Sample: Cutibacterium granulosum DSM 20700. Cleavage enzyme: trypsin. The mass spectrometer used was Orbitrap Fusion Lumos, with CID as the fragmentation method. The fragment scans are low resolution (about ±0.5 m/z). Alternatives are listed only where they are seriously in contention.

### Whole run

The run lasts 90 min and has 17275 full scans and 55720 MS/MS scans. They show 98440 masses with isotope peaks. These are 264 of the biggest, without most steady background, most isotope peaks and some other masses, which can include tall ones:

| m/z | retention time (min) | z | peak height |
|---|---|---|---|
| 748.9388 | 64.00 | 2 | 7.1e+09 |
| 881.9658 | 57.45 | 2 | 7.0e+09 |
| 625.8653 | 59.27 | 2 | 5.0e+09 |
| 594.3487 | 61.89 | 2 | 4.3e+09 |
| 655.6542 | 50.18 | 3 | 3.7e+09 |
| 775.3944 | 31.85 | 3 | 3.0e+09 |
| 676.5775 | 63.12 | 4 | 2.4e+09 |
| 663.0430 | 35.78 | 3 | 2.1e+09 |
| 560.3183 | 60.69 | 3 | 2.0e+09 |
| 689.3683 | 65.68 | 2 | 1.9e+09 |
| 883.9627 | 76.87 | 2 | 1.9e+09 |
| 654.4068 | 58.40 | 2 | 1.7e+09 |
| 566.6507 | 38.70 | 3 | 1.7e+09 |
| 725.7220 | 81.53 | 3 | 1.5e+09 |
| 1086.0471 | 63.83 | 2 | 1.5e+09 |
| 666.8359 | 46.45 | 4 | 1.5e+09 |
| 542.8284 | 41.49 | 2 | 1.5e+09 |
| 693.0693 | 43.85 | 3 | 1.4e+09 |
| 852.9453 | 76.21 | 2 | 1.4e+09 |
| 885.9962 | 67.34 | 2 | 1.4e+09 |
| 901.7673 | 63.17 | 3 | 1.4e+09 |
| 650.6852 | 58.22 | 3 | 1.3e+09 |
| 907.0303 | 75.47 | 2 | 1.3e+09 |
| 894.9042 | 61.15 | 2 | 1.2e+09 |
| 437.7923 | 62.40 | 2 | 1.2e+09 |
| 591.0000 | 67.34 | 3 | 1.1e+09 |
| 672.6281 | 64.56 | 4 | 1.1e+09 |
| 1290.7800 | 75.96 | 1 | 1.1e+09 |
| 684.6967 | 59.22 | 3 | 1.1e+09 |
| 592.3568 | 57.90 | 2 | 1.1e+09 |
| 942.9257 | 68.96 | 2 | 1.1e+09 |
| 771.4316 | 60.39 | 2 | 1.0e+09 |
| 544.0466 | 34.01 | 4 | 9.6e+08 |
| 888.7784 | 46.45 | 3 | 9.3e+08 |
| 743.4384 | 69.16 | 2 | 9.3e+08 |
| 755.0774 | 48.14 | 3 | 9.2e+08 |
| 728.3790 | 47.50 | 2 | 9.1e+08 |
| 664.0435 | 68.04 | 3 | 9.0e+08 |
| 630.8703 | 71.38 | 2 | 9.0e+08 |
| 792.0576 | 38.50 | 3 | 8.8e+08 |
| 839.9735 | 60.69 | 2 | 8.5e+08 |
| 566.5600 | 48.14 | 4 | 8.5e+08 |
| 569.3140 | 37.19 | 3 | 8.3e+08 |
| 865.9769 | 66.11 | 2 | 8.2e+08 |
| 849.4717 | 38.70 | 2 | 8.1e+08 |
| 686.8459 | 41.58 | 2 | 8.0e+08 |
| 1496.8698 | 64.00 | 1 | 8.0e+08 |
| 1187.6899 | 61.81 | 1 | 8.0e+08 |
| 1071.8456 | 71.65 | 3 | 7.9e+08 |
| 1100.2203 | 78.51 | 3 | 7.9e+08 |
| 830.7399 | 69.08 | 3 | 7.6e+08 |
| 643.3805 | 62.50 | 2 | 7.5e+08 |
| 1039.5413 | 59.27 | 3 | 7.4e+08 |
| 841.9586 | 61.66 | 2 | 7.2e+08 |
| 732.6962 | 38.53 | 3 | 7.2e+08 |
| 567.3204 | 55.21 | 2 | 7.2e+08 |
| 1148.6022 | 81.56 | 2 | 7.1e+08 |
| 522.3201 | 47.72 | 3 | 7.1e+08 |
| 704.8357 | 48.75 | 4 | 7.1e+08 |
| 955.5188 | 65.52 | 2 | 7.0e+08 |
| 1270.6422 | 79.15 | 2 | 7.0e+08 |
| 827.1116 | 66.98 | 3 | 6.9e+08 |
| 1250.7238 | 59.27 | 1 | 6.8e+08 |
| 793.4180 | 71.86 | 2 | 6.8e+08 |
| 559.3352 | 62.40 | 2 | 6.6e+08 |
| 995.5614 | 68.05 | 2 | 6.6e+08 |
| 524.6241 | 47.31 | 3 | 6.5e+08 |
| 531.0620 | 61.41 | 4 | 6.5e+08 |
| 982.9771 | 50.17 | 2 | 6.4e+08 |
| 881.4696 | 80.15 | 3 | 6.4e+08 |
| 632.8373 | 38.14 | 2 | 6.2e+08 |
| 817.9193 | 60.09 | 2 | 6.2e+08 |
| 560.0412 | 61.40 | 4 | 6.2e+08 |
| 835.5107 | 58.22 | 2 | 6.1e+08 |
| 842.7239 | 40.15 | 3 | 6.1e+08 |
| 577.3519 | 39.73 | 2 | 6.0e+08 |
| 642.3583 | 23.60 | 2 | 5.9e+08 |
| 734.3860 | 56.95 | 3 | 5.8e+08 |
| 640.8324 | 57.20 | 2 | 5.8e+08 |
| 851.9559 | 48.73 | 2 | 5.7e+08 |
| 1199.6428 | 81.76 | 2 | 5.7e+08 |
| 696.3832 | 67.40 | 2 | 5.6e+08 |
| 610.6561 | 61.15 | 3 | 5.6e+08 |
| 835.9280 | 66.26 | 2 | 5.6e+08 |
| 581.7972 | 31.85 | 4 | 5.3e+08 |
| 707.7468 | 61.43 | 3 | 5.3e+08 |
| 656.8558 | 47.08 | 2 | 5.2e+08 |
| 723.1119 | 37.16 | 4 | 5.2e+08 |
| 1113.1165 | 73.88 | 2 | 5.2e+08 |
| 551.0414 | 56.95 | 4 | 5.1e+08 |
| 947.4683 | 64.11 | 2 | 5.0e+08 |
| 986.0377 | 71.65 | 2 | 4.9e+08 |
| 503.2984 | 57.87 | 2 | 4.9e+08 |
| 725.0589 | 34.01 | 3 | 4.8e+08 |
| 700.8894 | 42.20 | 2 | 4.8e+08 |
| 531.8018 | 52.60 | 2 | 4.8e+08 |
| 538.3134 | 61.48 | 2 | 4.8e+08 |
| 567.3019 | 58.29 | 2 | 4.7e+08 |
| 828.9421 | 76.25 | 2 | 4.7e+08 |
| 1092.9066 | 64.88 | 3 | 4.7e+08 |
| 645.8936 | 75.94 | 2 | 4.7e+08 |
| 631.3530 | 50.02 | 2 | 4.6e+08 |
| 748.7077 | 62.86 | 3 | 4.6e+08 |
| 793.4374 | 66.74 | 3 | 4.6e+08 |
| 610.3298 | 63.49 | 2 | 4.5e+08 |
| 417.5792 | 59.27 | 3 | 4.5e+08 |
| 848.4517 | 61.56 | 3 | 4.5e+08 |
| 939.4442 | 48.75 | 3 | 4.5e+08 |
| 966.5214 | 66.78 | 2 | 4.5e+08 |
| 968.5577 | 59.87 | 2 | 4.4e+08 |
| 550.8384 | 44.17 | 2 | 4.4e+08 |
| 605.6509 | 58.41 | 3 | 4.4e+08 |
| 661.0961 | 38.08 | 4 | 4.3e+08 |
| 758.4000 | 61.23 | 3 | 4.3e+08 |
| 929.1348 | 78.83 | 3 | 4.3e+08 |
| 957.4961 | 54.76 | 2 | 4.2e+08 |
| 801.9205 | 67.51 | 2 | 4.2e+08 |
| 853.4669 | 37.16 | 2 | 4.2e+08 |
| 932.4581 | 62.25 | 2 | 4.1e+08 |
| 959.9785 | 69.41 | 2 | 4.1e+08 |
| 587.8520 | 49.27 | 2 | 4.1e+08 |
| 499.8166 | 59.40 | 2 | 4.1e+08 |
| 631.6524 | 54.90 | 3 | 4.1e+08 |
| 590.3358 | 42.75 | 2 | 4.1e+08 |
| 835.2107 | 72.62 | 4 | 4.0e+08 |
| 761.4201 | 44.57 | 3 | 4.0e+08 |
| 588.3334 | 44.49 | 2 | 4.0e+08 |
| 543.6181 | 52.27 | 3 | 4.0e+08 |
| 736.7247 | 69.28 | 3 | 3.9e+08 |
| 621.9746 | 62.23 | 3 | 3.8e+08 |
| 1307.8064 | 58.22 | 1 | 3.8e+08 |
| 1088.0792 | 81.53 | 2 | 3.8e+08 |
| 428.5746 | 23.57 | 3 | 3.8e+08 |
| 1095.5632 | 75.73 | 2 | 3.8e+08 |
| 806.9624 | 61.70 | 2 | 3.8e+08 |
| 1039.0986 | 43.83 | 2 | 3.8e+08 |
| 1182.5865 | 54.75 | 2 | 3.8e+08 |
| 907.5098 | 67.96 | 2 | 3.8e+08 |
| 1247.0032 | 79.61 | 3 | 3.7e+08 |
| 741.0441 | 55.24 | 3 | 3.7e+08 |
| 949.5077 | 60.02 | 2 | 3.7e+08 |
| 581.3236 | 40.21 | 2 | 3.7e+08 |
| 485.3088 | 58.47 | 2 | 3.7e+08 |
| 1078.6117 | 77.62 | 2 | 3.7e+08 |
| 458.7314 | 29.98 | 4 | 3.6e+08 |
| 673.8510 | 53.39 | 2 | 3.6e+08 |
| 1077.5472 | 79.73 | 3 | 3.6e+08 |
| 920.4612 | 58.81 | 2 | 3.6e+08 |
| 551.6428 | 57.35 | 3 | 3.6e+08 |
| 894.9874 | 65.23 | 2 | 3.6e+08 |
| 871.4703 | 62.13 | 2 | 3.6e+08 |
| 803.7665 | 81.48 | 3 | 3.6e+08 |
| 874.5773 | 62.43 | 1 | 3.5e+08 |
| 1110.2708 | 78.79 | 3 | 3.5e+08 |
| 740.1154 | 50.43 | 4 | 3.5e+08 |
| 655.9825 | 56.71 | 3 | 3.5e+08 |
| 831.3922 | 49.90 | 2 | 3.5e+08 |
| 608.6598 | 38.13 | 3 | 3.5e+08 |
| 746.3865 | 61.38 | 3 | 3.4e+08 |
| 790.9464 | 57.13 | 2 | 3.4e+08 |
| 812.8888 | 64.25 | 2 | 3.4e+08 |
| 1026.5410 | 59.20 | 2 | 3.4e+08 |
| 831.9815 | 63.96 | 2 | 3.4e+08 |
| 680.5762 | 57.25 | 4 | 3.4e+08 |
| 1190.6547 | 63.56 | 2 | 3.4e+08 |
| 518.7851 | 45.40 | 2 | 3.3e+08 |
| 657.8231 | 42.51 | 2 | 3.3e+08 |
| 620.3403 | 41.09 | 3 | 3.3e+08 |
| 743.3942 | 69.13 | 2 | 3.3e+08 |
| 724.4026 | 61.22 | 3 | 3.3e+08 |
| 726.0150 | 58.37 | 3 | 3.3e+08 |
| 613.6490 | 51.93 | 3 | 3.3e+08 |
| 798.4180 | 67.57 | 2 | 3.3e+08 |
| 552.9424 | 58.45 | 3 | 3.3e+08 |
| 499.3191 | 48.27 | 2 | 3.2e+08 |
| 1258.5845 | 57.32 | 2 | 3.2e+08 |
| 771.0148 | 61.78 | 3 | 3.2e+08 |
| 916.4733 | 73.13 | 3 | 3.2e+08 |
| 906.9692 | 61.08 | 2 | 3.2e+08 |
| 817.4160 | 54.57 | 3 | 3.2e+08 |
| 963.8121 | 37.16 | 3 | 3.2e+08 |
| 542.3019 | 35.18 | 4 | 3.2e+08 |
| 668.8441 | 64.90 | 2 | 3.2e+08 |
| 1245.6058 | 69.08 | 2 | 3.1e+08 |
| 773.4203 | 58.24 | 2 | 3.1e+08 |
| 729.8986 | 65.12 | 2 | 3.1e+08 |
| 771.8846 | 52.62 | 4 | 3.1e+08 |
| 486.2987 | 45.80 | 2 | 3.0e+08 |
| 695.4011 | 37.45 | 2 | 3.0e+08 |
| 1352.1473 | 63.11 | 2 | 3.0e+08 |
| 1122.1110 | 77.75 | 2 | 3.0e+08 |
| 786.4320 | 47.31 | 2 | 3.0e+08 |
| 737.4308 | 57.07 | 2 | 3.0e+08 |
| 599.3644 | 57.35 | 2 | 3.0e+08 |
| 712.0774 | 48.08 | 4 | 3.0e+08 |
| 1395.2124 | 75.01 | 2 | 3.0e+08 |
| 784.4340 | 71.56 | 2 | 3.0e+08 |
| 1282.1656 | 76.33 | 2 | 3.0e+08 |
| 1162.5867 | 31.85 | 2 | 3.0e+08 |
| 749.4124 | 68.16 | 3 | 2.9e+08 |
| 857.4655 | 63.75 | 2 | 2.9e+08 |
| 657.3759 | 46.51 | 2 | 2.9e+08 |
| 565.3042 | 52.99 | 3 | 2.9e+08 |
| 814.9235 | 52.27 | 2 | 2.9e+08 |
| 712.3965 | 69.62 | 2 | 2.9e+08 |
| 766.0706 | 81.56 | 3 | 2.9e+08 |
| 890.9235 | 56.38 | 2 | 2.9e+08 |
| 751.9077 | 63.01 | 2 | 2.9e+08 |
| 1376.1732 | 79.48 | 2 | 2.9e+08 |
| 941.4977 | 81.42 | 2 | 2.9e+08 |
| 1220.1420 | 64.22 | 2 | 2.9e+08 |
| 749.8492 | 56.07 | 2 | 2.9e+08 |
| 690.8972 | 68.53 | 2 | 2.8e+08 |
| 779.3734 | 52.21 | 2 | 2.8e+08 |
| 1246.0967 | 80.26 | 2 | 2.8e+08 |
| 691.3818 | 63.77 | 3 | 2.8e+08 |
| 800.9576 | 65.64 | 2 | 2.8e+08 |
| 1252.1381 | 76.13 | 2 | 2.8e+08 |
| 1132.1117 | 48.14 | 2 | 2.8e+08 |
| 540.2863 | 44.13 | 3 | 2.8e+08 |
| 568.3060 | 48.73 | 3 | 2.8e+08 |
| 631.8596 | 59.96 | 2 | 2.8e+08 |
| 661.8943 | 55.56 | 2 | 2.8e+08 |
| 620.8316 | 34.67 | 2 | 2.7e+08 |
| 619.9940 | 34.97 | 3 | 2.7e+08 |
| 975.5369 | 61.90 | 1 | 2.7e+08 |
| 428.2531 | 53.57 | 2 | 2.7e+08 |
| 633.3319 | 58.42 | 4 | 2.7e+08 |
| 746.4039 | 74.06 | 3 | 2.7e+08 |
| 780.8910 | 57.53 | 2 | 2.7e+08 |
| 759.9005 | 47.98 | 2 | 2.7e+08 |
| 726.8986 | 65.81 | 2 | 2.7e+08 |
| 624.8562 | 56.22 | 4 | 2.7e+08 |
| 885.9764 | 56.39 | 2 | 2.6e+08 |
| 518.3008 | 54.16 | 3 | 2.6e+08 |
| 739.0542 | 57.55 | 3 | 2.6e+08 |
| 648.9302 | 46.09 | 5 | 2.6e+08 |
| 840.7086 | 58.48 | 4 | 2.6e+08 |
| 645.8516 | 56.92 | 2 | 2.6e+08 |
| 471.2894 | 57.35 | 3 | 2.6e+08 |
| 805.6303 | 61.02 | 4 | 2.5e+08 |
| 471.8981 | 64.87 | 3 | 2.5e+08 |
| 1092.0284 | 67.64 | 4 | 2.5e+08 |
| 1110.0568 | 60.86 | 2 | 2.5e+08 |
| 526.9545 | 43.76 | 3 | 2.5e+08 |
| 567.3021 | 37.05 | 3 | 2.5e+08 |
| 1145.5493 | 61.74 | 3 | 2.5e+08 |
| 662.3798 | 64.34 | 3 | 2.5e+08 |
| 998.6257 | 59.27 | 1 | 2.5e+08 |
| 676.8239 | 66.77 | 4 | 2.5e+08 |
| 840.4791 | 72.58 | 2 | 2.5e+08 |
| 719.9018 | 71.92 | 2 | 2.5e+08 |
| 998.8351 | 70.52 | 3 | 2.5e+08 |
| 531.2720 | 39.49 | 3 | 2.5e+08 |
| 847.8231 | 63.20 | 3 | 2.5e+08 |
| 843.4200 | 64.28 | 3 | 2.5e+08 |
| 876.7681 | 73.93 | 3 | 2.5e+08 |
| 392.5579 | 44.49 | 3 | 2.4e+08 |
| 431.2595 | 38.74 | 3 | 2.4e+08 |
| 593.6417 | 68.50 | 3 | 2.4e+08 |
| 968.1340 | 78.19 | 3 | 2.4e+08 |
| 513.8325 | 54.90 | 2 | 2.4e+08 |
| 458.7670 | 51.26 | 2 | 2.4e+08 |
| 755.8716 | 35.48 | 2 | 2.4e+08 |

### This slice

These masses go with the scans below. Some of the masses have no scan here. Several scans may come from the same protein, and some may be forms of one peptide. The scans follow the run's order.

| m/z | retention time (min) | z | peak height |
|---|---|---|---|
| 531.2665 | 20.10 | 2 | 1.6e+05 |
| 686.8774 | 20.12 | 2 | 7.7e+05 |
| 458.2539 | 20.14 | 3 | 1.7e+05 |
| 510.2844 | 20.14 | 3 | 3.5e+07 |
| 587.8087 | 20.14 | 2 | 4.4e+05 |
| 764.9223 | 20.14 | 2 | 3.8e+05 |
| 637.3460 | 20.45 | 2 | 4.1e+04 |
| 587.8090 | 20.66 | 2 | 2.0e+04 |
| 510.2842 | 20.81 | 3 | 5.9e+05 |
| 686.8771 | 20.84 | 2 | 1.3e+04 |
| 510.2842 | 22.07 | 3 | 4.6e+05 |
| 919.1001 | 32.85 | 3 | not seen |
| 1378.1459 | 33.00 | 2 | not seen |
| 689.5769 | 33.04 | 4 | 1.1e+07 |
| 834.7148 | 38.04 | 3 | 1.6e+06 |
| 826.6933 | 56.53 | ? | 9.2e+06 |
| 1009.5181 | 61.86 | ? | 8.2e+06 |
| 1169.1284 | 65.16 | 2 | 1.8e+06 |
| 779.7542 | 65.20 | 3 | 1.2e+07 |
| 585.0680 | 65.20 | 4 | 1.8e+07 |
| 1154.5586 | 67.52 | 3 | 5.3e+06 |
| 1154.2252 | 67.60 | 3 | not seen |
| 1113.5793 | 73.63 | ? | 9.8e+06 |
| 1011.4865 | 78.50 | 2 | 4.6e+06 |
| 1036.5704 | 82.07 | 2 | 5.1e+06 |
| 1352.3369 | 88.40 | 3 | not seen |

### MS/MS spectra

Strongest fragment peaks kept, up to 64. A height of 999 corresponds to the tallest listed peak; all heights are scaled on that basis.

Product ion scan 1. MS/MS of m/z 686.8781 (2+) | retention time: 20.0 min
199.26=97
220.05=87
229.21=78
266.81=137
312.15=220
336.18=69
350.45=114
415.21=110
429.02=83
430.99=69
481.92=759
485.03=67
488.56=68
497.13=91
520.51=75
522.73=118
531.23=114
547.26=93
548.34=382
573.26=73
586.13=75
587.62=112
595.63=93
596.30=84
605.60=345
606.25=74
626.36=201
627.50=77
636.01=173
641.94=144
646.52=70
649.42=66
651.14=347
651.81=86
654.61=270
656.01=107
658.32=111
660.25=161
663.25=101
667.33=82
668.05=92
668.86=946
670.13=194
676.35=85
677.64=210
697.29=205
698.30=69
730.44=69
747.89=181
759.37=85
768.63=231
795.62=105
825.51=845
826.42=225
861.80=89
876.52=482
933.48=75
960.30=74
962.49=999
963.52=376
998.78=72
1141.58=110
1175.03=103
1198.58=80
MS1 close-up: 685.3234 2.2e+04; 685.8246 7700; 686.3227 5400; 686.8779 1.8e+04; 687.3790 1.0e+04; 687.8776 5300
Ion assignments: 497.13 y4; 626.36 y5 +E; 697.29 y6 +A; 768.63 y7 +A; 825.51 y8 +G; 962.49 y9 +H; 481.92 y9 2+; 199.26 b2 +VV; 312.15 b3 +I; 548.34 b5 +VH; 605.60 b6 +G; 676.35 b7 +A; 876.52 b9 +AE; 1141.58 b11 +HQ; 1198.58 b12 +G; 658.32 b7-H2O; 730.44 b8-NH3; 520.51 a5; 627.50 y5 iso1; 698.30 y6 iso1; 826.42 y8 iso1; 963.52 y9 iso1
Proposed peptide: VVIVHGAAEHQGR
Reliability: 99%

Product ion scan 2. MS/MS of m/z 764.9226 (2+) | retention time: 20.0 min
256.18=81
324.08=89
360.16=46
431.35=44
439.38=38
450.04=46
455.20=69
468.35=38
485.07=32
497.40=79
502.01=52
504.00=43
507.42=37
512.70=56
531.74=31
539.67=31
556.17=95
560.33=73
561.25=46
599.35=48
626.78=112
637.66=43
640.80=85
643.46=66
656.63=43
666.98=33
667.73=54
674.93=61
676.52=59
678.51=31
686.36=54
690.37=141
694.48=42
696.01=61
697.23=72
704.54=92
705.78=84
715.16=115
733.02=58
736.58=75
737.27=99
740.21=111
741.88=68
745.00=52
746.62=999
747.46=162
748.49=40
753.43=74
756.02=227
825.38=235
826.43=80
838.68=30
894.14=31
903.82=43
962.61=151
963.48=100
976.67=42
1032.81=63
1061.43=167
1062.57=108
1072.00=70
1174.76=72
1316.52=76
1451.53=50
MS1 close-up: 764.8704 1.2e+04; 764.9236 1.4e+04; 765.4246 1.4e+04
Against scan 1, this peptide measures about 156.09 Da heavier. The two peak together, so the shorter may have broken off the longer in the ion source. The peaks in common include scan 1's y4, y6, y8 and y9. Shifted by that mass: scan 1's b3 to 468.35 (b5 here), b5 to 704.54 (b7 here), b9 to 1032.81 (b11 here).
Ion assignments: 360.16 y3 +QGR; 497.40 y4 +H; 697.23 y6 +AE; 825.38 y8 +GA; 962.61 y9 +H; 1061.43 y10 +V; 1174.76 y11 +I; 637.66 y12 2+ +V; 736.58 y14 2+ +VV; 256.18 b3 +GVV; 468.35 b5 +VI; 704.54 b7 +VH; 903.82 b10 +GAA; 1032.81 b11 +E; 676.52 a7; 756.02 precursor-H2O 2+; 826.43 y8 iso1; 963.48 y9 iso1; 1062.57 y10 iso1
Proposed peptide: GVVVIVHGAAEHQGR
Reliability: 99%

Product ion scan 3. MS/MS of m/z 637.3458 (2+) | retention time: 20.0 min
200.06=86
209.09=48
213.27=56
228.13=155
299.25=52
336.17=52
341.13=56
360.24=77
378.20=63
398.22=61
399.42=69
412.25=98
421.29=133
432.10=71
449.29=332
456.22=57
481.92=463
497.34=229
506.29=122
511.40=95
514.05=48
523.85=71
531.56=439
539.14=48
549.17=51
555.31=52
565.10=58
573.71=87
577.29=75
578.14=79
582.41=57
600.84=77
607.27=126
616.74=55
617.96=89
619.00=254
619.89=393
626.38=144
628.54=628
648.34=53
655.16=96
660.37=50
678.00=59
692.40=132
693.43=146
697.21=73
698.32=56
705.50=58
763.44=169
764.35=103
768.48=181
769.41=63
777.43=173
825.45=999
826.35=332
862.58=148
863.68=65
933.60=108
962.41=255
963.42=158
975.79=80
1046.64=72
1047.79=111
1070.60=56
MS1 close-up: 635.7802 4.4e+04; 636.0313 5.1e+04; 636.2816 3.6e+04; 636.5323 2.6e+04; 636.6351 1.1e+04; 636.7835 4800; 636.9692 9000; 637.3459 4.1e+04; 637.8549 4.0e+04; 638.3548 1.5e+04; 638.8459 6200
Relative to scan 1, this peptide measures about 99.06 Da lighter. Shared peaks include scan 1's y4, y5, y7, y8, y9 and y9 2+. Shifted by that mass: scan 1's b3 to 213.27 (b2 here), b5 to 449.29 (b4 here), b6 to 506.29 (b5 here), b7 to 577.29 (b6 here), b9 to 777.43 (b8 here).
Ion assignments: 360.24 y3 +QGR; 497.34 y4 +H; 626.38 y5 +E; 768.48 y7 +AA; 825.45 y8 +G; 962.41 y9 +H; 481.92 y9 2+; 531.56 y10 2+ +V; 213.27 b2 +VI; 449.29 b4 +VH; 506.29 b5 +G; 577.29 b6 +A; 648.34 b7 +A; 777.43 b8 +E; 421.29 a4; 628.54 precursor-H2O 2+; 769.41 y7 iso1; 826.35 y8 iso1; 963.42 y9 iso1
Proposed peptide: VIVHGAAEHQGR
Reliability: 99%

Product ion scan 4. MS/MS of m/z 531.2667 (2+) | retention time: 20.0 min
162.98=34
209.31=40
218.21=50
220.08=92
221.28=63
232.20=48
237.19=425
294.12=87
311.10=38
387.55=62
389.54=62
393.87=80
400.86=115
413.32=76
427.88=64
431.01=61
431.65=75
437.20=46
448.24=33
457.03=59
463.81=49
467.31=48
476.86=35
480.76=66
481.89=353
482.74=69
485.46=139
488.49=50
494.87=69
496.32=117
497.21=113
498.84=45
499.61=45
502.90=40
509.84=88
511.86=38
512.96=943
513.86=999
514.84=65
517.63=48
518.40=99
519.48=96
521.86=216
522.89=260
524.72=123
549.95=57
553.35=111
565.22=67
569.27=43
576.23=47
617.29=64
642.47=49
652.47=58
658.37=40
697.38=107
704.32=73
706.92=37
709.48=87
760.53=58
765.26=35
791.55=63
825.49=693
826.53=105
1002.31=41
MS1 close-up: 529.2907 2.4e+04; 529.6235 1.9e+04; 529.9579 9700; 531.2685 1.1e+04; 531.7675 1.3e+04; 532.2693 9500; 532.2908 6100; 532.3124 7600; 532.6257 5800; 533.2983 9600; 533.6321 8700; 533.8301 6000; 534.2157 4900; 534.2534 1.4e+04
Relative to scan 3, the neutral mass is about 212.16 Da lighter. The peaks in common include scan 3's y8 and y9 2+. Shifted by that mass: that scan's b4 to 237.19 (b2 here), b5 to 294.12 (b3 here), b8 to 565.22 (b6 here).
Ion assignments: 232.20 y2 +GR; 697.38 y6; 825.49 y8 +GA; 481.89 y9 2+ +H; 237.19 b2 +VH; 294.12 b3 +G; 565.22 b6 +AAE; 209.31 a2; 826.53 y8 iso1
Proposed peptide: VHGAAEHQGR
Reliability: 99%

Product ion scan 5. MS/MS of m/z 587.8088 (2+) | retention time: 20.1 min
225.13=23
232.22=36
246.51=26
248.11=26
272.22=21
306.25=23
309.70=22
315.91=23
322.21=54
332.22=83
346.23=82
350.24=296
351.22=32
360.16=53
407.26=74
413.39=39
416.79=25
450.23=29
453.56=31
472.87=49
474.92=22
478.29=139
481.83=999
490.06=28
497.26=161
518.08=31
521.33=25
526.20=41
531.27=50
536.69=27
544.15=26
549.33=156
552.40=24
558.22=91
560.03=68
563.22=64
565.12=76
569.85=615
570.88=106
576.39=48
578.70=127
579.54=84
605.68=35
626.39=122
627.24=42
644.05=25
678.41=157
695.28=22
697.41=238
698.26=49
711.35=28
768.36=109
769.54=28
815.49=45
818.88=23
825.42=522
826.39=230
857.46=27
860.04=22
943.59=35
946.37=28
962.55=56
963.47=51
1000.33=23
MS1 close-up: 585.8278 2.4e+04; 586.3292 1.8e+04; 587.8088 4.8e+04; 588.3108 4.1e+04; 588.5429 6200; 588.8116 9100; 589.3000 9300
Relative to scan 3, this peptide measures about 99.07 Da lighter. Shared peaks include that scan's y3, y4, y5, y7, y8, y9 and y9 2+. Moved by the same mass: scan 3's b4 to 350.24 (b3 here), b5 to 407.26 (b4 here), b6 to 478.29 (b5 here), b7 to 549.33 (b6 here), b8 to 678.41 (b7 here).
Ion assignments: 232.22 y2 +GR; 360.16 y3 +Q; 497.26 y4 +H; 626.39 y5 +E; 697.41 y6 +A; 768.36 y7 +A; 825.42 y8 +G; 962.55 y9 +H; 481.83 y9 2+; 350.24 b3 +IVH; 407.26 b4 +G; 478.29 b5 +A; 549.33 b6 +A; 678.41 b7 +E; 815.49 b8 +H; 943.59 b9 +Q; 332.22 b3-H2O; 322.21 a3; 521.33 a6; 578.70 precursor-H2O 2+; 351.22 b3 iso1; 627.24 y5 iso1; 698.26 y6 iso1; 769.54 y7 iso1; 826.39 y8 iso1
Proposed peptide: IVHGAAEHQGR
Reliability: 99%

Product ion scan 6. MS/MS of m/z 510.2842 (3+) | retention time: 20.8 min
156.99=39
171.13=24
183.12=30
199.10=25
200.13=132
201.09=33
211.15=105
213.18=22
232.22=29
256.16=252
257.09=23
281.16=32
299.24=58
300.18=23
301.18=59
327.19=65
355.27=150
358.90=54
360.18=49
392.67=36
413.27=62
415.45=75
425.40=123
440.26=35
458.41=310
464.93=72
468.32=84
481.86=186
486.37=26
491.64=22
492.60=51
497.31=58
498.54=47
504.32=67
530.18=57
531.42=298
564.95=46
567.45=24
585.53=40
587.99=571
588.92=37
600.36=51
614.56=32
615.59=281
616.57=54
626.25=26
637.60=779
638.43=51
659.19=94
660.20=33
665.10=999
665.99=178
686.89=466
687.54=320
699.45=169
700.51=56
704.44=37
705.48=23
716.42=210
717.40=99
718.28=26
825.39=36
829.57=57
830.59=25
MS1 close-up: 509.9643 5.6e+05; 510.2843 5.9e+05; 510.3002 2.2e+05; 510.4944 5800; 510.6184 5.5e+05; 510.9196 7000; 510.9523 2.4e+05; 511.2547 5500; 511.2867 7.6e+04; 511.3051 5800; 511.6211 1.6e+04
Same neutral mass as scan 2, at another charge. The peaks in common include that scan's b3, b5, b7, y3, y4, y8 and y12 2+.
Ion assignments: 232.22 y2 +GR; 360.18 y3 +Q; 497.31 y4 +H; 626.25 y5 +E; 825.39 y8 +GAA; 413.27 y8 2+; 481.86 y9 2+ +H; 531.42 y10 2+ +V; 587.99 y11 2+ +I; 637.60 y12 2+ +V; 425.40 y12 3+; 686.89 y13 2+ +V; 458.41 y13 3+; 256.16 b3 +GVV; 355.27 b4 +V; 468.32 b5 +I; 567.45 b6 +V; 704.44 b7 +H
Proposed peptide: GVVVIVHGAAEHQGR
Reliability: 99%

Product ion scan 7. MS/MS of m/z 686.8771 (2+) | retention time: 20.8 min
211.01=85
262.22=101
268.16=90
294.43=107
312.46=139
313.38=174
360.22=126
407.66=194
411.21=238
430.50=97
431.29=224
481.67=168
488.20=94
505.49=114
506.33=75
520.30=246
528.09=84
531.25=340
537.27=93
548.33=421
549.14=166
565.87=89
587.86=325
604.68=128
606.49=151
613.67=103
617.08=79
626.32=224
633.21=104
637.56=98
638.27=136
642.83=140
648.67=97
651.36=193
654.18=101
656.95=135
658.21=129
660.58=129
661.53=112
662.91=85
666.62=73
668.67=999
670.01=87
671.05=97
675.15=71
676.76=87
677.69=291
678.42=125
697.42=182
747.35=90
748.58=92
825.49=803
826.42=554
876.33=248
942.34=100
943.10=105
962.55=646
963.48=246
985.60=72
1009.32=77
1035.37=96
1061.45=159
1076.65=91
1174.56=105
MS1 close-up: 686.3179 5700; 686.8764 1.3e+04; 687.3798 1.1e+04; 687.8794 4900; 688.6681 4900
The same precursor as scan 1. Shared peaks include scan 1's b3, b5, b9, y5, y6, y8 and y9.
Ion assignments: 360.22 y3 +QGR; 626.32 y5 +EH; 697.42 y6 +A; 825.49 y8 +GA; 962.55 y9 +H; 1061.45 y10 +V; 531.25 y10 2+; 1174.56 y11 +I; 587.86 y11 2+; 637.56 y12 2+ +V; 312.46 b3 +VVI; 411.21 b4 +V; 548.33 b5 +H; 747.35 b8 +GAA; 876.33 b9 +E; 520.30 a5; 985.60 a10; 549.14 b5 iso1; 826.42 y8 iso1; 963.48 y9 iso1
Proposed peptide: VVIVHGAAEHQGR
Reliability: 99%

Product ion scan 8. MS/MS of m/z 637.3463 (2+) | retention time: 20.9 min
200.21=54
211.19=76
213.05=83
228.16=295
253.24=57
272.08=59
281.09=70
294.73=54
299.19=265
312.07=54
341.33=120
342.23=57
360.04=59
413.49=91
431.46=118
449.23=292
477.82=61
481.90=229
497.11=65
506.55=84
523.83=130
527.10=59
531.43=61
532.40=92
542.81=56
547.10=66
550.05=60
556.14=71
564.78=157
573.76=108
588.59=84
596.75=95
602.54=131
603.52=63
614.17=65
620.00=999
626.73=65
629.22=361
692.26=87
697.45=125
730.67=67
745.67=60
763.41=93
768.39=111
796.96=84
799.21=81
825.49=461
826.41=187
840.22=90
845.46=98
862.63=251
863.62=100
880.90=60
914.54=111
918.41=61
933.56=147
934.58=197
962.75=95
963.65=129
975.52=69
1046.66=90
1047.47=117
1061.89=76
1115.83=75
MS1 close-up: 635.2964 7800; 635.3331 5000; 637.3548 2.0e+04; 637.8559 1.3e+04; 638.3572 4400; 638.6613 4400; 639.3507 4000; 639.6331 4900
Same precursor as scan 3. Shared peaks include that scan's b2, b4, b5, y7, y8, y9, y9 2+ and y10 2+.
Ion assignments: 697.45 y6; 768.39 y7 +A; 825.49 y8 +G; 413.49 y8 2+; 962.75 y9 +H; 481.90 y9 2+; 531.43 y10 2+ +V; 213.05 b2 +VI; 449.23 b4 +VH; 506.55 b5 +G; 914.54 b9; 431.46 b4-H2O; 629.22 precursor-NH3 2+; 826.41 y8 iso1
Proposed peptide: VIVHGAAEHQGR
Reliability: 99%

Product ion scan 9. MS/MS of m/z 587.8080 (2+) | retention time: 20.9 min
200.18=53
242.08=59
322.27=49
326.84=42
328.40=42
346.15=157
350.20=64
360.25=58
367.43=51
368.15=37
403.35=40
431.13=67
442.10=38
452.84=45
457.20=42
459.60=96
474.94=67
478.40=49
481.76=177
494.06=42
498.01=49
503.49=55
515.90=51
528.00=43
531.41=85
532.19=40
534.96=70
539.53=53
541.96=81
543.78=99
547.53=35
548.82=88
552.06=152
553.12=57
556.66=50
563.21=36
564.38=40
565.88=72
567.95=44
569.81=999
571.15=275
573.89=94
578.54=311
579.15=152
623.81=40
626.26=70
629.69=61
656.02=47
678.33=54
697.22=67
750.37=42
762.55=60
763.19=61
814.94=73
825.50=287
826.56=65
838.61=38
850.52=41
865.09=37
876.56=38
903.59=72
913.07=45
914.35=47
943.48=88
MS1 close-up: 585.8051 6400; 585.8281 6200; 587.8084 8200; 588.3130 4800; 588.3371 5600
Same precursor as scan 5. The peaks in common include scan 5's b3, b7, b9, y3, y5, y6, y8 and y9 2+.
Ion assignments: 360.25 y3 +QGR; 626.26 y5 +EH; 697.22 y6 +A; 825.50 y8 +GA; 481.76 y9 2+ +H; 350.20 b3 +IVH; 678.33 b7; 943.48 b9 +HQ; 750.37 y7-H2O; 322.27 a3; 531.41 y10 2+ or b6-H2O; 578.54 precursor-H2O 2+; 826.56 y8 iso1
Proposed peptide: IVHGAAEHQGR
Reliability: 99%

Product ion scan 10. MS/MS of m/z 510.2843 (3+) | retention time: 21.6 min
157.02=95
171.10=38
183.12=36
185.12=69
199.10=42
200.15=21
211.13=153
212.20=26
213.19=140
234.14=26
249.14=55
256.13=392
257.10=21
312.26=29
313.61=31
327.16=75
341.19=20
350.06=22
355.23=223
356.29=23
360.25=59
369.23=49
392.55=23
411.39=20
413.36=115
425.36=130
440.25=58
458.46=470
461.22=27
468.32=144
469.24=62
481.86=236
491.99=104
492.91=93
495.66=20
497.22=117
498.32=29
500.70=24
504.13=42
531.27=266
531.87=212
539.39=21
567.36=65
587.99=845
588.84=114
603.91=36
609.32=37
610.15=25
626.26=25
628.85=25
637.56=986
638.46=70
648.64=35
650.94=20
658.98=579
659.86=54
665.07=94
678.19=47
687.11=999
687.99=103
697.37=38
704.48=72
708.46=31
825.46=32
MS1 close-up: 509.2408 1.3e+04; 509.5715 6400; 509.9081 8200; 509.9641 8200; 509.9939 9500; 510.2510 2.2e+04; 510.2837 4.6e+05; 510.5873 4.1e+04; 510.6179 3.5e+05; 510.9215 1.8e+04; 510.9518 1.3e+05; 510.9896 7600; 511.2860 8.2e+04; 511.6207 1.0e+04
The same precursor as scan 6. Recurring here: that scan's y8 2+, y9 2+, y10 2+, y11 2+, y12 2+, y12 3+, y13 2+ and y13 3+.
Ion assignments: 360.25 y3 +QGR; 497.22 y4 +H; 626.26 y5 +E; 697.37 y6 +A; 825.46 y8 +GA; 413.36 y8 2+; 481.86 y9 2+ +H; 531.27 y10 2+ +V; 587.99 y11 2+ +I; 637.56 y12 2+ +V; 425.36 y12 3+; 687.11 y13 2+ +V; 458.46 y13 3+; 157.02 b2 +GV; 256.13 b3 +V; 355.23 b4 +V; 468.32 b5 +I; 567.36 b6 +V; 704.48 b7 +H; 356.29 b4 iso1; 469.24 b5 iso1; 498.32 y4 iso1
Proposed peptide: GVVVIVHGAAEHQGR
Reliability: 99%

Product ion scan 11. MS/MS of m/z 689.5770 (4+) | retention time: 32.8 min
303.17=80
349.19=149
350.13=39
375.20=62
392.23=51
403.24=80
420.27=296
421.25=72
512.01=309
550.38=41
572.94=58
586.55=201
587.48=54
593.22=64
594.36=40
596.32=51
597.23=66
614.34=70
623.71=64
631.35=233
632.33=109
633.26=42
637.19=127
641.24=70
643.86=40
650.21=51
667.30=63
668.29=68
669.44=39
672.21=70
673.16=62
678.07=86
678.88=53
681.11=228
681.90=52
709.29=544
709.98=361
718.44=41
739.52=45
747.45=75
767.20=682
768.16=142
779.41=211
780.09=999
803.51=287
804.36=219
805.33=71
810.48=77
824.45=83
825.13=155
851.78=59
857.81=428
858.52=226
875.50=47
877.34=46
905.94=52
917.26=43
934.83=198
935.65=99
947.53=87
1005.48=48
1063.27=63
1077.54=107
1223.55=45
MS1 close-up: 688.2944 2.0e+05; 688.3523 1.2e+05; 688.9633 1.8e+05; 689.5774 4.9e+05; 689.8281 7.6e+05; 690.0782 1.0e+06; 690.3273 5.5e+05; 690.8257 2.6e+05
Ion assignments: 586.55 y10 2+; 637.19 y11 2+ +T; 718.44 y12 2+ +Y; 767.20 y13 2+ +P; 512.01 y13 3+; 824.45 y14 2+ +D; 934.83 y16 2+ +GY; 1063.27 y18 2+ +PC[Carbamidomethyl]; 709.29 y18 3+; 779.41 y20 3+ +PN; 803.51 y21 3+ +A; 857.81 y22 3+ +Y; 349.19 b3 +GQY; 420.27 b4 +A; 631.35 b6 +PN; 1223.55 b11; 403.24 b4-NH3; 614.34 b6-NH3; 350.13 b3 iso1; 421.25 b4 iso1; 632.33 b6 iso1
Proposed peptide: GQYAPNPC[Carbamidomethyl]GYDPYTPQQVGHPRPR
Reliability: 99%

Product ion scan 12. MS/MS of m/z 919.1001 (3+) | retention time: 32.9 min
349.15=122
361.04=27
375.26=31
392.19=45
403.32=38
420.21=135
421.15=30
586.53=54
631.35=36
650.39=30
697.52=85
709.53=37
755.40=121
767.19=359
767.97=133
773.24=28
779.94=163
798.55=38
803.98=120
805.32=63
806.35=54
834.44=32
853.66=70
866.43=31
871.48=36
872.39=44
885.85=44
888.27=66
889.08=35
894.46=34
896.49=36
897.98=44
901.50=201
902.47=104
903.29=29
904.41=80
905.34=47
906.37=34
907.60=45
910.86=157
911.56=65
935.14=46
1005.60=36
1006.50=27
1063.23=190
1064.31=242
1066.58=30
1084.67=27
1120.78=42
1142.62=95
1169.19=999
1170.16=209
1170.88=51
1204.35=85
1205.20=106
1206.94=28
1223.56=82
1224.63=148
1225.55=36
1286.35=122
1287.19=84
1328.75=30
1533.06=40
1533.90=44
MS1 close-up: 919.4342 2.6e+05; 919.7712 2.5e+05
The same neutral mass as scan 11, in a different charge state and at about the same time. Recurring here: that scan's b3, b4, b6, b11, y10 2+, y13 2+ and y18 2+.
Ion assignments: 586.53 y10 2+; 767.19 y13 2+ +PYT; 1063.23 y18 2+; 1204.35 y21 2+ +APN; 349.15 b3 +GQY; 420.21 b4 +A; 631.35 b6 +PN; 888.27 b8 +PC[Carbamidomethyl]; 1223.56 b11 +GYD; 896.49 b16-H2O 2+; 421.15 b4 iso1; 889.08 b8 iso1
Proposed peptide: GQYAPNPC[Carbamidomethyl]GYDPYTPQQVGHPRPR
Reliability: 90%

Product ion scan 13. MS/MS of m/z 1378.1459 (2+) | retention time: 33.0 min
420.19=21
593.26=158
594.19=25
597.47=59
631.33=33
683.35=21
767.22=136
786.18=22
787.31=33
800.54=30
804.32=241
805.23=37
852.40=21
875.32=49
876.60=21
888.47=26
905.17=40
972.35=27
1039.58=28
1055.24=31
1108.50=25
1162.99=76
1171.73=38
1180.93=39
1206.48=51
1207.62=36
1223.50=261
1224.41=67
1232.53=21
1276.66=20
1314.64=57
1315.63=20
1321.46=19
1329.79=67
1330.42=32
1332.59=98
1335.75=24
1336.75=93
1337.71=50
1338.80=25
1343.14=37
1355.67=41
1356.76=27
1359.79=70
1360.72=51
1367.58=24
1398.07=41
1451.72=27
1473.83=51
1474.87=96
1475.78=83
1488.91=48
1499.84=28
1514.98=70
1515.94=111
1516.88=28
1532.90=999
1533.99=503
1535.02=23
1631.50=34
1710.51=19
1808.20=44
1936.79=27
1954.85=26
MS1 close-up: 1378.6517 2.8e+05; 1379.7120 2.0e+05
Same neutral mass as scan 12, in a different charge state and at about the same time. Recurring here: scan 12's b4, b6, b8, b11 and y13 2+.
Ion assignments: 1171.73 y10; 1532.90 y13 +PYT; 767.22 y13 2+; 420.19 b4; 631.33 b6 +PN; 888.47 b8 +PC[Carbamidomethyl]; 1108.50 b10 +GY; 1223.50 b11 +D; 800.54 y7-H2O; 1515.94 y13-NH3; 1206.48 b11-NH3; 1207.62 b11-NH3 iso1; 1224.41 b11 iso1; 1516.88 y13-NH3 iso1; 1533.99 y13 iso1
Proposed peptide: GQYAPNPC[Carbamidomethyl]GYDPYTPQQVGHPRPR
Reliability: 90%

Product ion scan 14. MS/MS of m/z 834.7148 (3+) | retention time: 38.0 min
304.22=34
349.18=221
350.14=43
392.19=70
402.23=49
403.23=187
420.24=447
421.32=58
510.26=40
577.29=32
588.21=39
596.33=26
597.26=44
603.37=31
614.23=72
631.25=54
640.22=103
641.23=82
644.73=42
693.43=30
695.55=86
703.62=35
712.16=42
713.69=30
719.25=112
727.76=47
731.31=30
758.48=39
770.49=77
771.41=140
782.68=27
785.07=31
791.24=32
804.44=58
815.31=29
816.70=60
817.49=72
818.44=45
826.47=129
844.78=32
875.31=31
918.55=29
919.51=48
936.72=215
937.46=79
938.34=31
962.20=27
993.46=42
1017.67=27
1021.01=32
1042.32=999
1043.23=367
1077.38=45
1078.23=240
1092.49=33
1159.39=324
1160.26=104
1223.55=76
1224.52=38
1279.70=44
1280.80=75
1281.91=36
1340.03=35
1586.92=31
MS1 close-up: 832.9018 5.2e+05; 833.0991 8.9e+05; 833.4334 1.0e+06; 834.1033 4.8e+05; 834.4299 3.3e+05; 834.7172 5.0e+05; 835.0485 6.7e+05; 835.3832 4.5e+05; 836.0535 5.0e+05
Relative to scan 13, the neutral mass is about 253.15 Da lighter. The peaks in common include scan 13's b4, b6 and b11. Shifted by that mass, divided by the ion's charge: scan 13's y10 to 918.55 (y8 here), y13 to 1279.70 (y11 here), y13 2+ to 640.22 (y11 2+ here).
Ion assignments: 693.43 y6; 918.55 y8 +PQ; 510.26 y9 2+ +T; 1279.70 y11 +PY; 640.22 y11 2+; 936.72 y16 2+; 993.46 y17 2+ +N; 1042.32 y18 2+ +P; 1159.39 y20 2+ +YA; 349.18 b3 +GQY; 420.24 b4 +A; 631.25 b6 +PN; 1223.55 b11; 804.44 y7-NH3; 402.23 b4-H2O; 403.23 b4-NH3; 614.23 b6-NH3; 350.14 b3 iso1; 421.32 b4 iso1; 1224.52 b11 iso1
Proposed peptide: GQYAPNPC[Carbamidomethyl]GYDPYTPQQVGHPR
Reliability: 90%

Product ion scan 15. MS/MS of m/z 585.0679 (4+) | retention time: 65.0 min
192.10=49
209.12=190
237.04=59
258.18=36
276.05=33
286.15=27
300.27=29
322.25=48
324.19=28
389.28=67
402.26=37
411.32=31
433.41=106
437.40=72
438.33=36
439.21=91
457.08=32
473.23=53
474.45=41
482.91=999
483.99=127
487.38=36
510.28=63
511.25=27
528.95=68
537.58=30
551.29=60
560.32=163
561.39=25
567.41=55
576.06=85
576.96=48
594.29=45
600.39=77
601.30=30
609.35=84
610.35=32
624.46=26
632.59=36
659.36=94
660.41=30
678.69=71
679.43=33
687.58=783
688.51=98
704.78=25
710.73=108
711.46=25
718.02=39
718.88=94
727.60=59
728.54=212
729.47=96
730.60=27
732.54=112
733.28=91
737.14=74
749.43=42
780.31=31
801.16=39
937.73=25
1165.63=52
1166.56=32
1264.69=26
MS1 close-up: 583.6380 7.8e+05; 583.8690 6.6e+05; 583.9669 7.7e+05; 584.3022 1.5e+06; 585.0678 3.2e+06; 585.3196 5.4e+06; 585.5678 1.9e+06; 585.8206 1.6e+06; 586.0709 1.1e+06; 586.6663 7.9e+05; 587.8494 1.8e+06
Ion assignments: 487.38 y5; 600.39 y6 +L; 728.54 y7 +Q; 433.41 y8 2+ +H; 482.91 y9 2+ +V; 576.06 y11 2+ +AD; 632.59 y12 2+ +I; 732.54 y14 2+ +SL; 801.16 y15 2+ +H; 710.73 y19 3+; 209.12 b2 +AH; 322.25 b3 +I; 551.29 b5 +DN; 594.29 b10 2+; 687.58 b12 2+ +AD; 711.46 y7-NH3; 601.30 y6 iso1; 729.47 y7 iso1
Proposed peptide: AHIDNWHSLIADVHQLVGIAK
Reliability: 99%

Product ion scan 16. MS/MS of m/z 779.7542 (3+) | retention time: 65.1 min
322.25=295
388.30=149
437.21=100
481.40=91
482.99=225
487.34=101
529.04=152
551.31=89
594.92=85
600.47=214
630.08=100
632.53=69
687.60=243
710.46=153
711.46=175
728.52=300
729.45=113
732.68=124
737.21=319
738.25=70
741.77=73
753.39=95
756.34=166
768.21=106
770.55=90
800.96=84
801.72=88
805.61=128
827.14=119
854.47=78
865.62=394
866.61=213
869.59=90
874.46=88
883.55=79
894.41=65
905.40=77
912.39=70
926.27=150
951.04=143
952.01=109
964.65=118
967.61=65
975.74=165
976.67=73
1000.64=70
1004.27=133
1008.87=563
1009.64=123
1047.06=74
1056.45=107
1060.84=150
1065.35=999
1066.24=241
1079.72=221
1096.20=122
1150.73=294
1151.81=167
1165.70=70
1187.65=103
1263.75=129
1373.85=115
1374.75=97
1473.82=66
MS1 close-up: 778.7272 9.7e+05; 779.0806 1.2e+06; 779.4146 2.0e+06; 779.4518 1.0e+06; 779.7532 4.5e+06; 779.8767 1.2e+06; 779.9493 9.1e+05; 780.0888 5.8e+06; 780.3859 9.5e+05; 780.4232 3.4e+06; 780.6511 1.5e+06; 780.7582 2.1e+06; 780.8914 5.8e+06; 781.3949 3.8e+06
The same neutral mass as scan 15, at another charge and at about the same time. Recurring here: scan 15's b5, b12 2+, y5, y6, y7, y12 2+, y14 2+ and y15 2+.
Ion assignments: 388.30 y4; 487.34 y5 +V; 600.47 y6 +L; 728.52 y7 +Q; 865.62 y8 +H; 964.65 y9 +V; 1079.72 y10 +D; 1150.73 y11 +A; 1263.75 y12 +I; 632.53 y12 2+; 732.68 y14 2+ +SL; 800.96 y15 2+ +H; 894.41 y16 2+ +W; 951.04 y17 2+ +N; 1008.87 y18 2+ +D; 1065.35 y19 2+ +I; 756.34 y20 3+ +H; 322.25 b3 +AHI; 437.21 b4 +D; 551.31 b5 +N; 874.46 b7 +WH; 481.40 b8 2+ +S; 1187.65 b10 +LI; 630.08 b11 2+ +A; 1373.85 b12 +D; 687.60 b12 2+; 737.21 b13 2+ +V; 805.61 b14 2+ +H; 869.59 b15 2+ +Q; 926.27 b16 2+ +L; 975.74 b17 2+ +V; 1004.27 b18 2+ +G; 1060.84 b19 2+ +I; 1096.20 b20 2+ +A; 711.46 y7-NH3; 482.99 y9 2+ or y14-H2O 3+; 710.46 y19 3+ or y7-H2O; 729.45 y7 iso1; 866.61 y8 iso1; 1151.81 y11 iso1; 1374.75 b12 iso1
Proposed peptide: AHIDNWHSLIADVHQLVGIAK
Reliability: 99%

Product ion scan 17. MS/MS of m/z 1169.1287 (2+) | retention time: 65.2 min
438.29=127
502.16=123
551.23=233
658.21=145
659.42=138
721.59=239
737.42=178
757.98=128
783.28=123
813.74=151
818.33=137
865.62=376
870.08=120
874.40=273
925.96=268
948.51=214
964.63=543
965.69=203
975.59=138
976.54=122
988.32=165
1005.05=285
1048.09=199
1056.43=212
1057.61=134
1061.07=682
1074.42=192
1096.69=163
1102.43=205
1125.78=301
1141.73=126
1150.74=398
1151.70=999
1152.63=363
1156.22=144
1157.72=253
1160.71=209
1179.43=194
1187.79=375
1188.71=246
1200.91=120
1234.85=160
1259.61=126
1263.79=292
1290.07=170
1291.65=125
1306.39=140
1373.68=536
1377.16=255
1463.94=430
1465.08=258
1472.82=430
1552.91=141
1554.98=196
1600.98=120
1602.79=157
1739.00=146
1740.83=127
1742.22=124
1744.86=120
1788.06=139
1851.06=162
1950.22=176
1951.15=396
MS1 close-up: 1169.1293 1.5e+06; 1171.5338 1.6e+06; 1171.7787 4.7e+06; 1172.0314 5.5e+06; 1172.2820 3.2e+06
The same neutral mass as scan 16, at another charge and at about the same time. Recurring here: that scan's b7, b10, b12, b17 2+, y8, y9, y11 and y12.
Ion assignments: 865.62 y8; 964.63 y9 +V; 1150.74 y11 +AD; 1263.79 y12 +I; 1463.94 y14 +SL; 1600.98 y15 +H; 551.23 b5; 737.42 b6 +W; 874.40 b7 +H; 1187.79 b10 +SLI; 1373.68 b12 +AD; 1472.82 b13 +V; 1851.06 b16 +HQL; 1950.22 b17 +V; 975.59 b17 2+; 965.69 y9 iso1; 1188.71 b10 iso1; 1465.08 y14 iso1
Proposed peptide: AHIDNWHSLIADVHQLVGIAK
Reliability: 99%

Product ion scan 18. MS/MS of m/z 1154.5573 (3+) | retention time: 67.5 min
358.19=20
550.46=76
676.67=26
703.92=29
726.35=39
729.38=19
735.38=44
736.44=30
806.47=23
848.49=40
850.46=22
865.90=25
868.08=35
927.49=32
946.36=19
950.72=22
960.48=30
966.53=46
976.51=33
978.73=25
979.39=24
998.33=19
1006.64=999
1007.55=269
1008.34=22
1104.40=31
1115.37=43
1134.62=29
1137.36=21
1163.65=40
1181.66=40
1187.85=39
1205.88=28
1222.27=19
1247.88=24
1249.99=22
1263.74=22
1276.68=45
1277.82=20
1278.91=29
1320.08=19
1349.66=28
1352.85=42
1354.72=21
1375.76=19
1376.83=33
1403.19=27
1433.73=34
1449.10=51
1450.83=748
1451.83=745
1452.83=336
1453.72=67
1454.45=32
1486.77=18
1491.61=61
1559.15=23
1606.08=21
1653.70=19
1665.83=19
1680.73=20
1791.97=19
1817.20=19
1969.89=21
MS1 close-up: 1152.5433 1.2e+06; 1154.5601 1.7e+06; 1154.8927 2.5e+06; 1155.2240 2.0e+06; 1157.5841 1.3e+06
Ion assignments: 550.46 y5; 848.49 y8 +NAI; 976.51 y9 +Q; 1376.83 y12 +VN[Deamidated]W; 1006.64 y17 2+; 1403.19 y25 2+; 1181.66 b11; 1450.83 b14 +GLV; 1163.65 b11-H2O; 1433.73 b14-NH3; 1451.83 b14 iso1
Proposed peptide: TPTLIMHGQSDGLVPPYYDVN[Deamidated]WQNAISSNDK
Reliability: 45%
Other candidates: TPTLIMHGQSDGLVPPYYDVNWQ[Deamidated]NAISSNDK [15%]; TPTLIMHGQSDGLVPPYYDVNWQNAISSN[Deamidated]DK [10%]; TPTLIMHGQSDGLVPPYYDVNWQNAISSNDK with an M+1 precursor [10%]; another sequence or form [20%]

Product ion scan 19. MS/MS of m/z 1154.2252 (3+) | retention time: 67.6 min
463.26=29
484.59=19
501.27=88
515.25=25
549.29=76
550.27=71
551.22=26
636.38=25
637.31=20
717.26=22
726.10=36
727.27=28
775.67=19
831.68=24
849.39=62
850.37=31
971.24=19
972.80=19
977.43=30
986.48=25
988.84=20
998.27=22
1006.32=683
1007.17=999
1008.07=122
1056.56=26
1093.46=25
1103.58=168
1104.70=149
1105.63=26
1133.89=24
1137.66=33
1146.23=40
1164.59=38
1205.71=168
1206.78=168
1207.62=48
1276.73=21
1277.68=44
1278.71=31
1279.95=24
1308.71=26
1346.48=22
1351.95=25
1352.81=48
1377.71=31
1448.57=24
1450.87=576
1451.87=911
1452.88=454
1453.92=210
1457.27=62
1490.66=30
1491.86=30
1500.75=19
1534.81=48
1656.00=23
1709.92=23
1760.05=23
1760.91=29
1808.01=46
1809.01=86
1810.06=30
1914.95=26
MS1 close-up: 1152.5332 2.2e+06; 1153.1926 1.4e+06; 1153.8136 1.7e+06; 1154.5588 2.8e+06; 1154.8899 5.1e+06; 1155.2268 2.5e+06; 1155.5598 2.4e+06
Ion assignments: 463.26 y4; 1276.73 y11; 1006.32 y17 2+; 1450.87 b14; 726.10 b14 2+; 1808.01 b17 +PPY; 1093.46 b20 2+ +YDV; 1164.59 b11-NH3
Proposed peptide: TPTLIMHGQSDGLVPPYYDVNWQNAISSNDK
Reliability: 60%
Other candidates: another sequence or form [40%]

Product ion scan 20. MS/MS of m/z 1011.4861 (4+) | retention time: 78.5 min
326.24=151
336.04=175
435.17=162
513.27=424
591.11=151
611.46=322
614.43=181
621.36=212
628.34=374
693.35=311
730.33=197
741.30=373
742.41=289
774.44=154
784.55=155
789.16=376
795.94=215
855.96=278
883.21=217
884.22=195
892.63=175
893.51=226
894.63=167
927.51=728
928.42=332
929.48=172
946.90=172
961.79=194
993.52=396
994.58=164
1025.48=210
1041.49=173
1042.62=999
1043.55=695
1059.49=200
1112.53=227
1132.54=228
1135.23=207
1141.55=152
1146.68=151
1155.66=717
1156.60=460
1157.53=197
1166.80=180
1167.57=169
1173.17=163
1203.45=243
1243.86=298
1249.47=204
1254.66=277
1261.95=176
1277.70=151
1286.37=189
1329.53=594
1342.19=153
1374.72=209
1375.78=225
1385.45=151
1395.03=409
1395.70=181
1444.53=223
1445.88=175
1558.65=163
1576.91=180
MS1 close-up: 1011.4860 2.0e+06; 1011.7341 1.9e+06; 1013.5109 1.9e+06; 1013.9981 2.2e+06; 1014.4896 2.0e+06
Ion assignments: 513.27 y4; 628.34 y5 +D; 741.30 y6 +I; 927.51 y7 +W; 1042.62 y8 +D; 1155.66 y9 +I; 1254.66 y10 +V; 693.35 y11 2+ +M; 855.96 y14 2+ +PID; 1041.49 y17 2+ +KDQ; 1261.95 y21 2+; 435.17 b4; 621.36 b5 +W; 1146.68 b10; 1374.72 b12 +EV; 1329.53 b23 2+; 1395.03 b24 2+ +M; 1025.48 y8-NH3; 1375.78 y23-H2O 2+; 928.42 y7 iso1; 1043.55 y8 iso1; 1156.60 y9 iso1
Proposed peptide: TAYVWSGLMHEVFN[Deamidated]EPVKDQPIDMVIDWIDNHDK
Reliability: 60%
Other candidates: TAYVWSGLMHEVFNEPVKDQPIDMVIDWIDNHDK with an M+1 precursor [25%]; another sequence or form [15%]

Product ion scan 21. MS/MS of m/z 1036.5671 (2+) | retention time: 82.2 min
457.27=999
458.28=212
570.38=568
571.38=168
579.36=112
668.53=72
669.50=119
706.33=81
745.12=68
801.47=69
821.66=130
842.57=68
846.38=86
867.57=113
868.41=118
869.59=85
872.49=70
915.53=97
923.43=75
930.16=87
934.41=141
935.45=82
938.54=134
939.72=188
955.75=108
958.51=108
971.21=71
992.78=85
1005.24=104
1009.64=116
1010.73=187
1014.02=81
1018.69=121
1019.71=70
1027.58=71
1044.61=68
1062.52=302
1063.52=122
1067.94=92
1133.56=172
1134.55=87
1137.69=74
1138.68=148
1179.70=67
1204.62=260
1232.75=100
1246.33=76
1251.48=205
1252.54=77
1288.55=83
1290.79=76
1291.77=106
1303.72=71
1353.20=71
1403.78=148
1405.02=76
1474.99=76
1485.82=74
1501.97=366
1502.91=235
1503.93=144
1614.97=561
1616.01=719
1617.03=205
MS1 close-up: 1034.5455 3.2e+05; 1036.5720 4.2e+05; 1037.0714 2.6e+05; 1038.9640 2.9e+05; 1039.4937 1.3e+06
Ion assignments: no ion series assigned
Proposed peptide: no confident match

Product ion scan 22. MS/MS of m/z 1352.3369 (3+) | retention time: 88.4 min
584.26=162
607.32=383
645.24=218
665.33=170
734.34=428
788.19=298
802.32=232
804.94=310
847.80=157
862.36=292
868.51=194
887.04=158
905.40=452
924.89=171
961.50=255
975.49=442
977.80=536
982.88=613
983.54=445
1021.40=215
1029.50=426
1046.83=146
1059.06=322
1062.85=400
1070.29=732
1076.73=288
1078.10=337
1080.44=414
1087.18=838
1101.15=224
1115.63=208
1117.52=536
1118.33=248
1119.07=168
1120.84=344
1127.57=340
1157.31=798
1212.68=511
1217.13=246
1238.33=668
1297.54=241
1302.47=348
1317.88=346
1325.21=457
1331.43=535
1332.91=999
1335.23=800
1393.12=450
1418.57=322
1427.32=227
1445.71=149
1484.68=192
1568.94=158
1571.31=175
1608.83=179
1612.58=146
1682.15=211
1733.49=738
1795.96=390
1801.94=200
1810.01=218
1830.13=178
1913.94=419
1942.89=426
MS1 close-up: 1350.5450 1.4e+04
Ion assignments: no ion series assigned
Proposed peptide: not identified

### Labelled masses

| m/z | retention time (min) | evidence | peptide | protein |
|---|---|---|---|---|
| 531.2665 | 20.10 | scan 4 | VHGAAEHQGR | Lysophospholipase (U1F8Y5) |
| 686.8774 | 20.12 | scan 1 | VVIVHGAAEHQGR | Lysophospholipase (U1F8Y5) |
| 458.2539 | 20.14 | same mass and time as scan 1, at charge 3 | VVIVHGAAEHQGR | Lysophospholipase (U1F8Y5) |
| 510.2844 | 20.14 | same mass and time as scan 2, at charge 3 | GVVVIVHGAAEHQGR | Lysophospholipase (U1F8Y5) |
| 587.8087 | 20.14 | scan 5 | IVHGAAEHQGR | Lysophospholipase (U1F8Y5) |
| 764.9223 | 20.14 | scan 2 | GVVVIVHGAAEHQGR | Lysophospholipase (U1F8Y5) |
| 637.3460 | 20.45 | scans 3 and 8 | VIVHGAAEHQGR | Lysophospholipase (U1F8Y5) |
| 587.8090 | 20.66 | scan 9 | IVHGAAEHQGR | Lysophospholipase (U1F8Y5) |
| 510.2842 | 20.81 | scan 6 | GVVVIVHGAAEHQGR | Lysophospholipase (U1F8Y5) |
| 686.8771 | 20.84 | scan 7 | VVIVHGAAEHQGR | Lysophospholipase (U1F8Y5) |
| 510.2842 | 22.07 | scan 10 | GVVVIVHGAAEHQGR | Lysophospholipase (U1F8Y5) |
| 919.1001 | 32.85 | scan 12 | GQYAPNPC[Carbamidomethyl]GYDPYTPQQVGHPRPR | Putative ABC transporter (U1GM24) |
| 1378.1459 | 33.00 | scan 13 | GQYAPNPC[Carbamidomethyl]GYDPYTPQQVGHPRPR | Putative ABC transporter (U1GM24) |
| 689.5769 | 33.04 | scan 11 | GQYAPNPC[Carbamidomethyl]GYDPYTPQQVGHPRPR | Putative ABC transporter (U1GM24) |
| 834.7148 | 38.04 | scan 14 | GQYAPNPC[Carbamidomethyl]GYDPYTPQQVGHPR | Putative ABC transporter (U1GM24) |
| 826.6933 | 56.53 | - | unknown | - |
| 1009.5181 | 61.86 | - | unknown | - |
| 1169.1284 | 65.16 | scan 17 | AHIDNWHSLIADVHQLVGIAK | Lysophospholipase (U1F8Y5) |
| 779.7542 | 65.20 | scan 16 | AHIDNWHSLIADVHQLVGIAK | Lysophospholipase (U1F8Y5) |
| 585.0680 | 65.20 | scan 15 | AHIDNWHSLIADVHQLVGIAK | Lysophospholipase (U1F8Y5) |
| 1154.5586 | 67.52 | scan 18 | TPTLIMHGQSDGLVPPYYDVN[Deamidated]WQNAISSNDK (only a guess) | Lysophospholipase (U1F8Y5), if the peptide is right |
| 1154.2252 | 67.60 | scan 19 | TPTLIMHGQSDGLVPPYYDVNWQNAISSNDK (uncertain) | Lysophospholipase (U1F8Y5), if the peptide is right |
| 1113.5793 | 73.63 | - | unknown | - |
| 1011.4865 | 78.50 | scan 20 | TAYVWSGLMHEVFN[Deamidated]EPVKDQPIDMVIDWIDNHDK (uncertain) | Lysophospholipase (U1F8Y5) |
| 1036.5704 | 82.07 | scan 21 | unknown | - |
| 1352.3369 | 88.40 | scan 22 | unknown | - |

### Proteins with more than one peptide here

- Scans 1, 2, 3, 4, 5, 6, 7, 8, 9, 10, 15, 16, 17 and 20: 7 peptides of Lysophospholipase (H641_07095, U1F8Y5). These scans cover residues 79-93, 131-151 and 347-380 of its 380 residues. Scans 18 and 19 may belong here too.
- Scans 11, 12, 13 and 14: 2 peptides of Putative ABC transporter (H641_02377, U1GM24). These scans cover residues 52-75 of its 204 residues.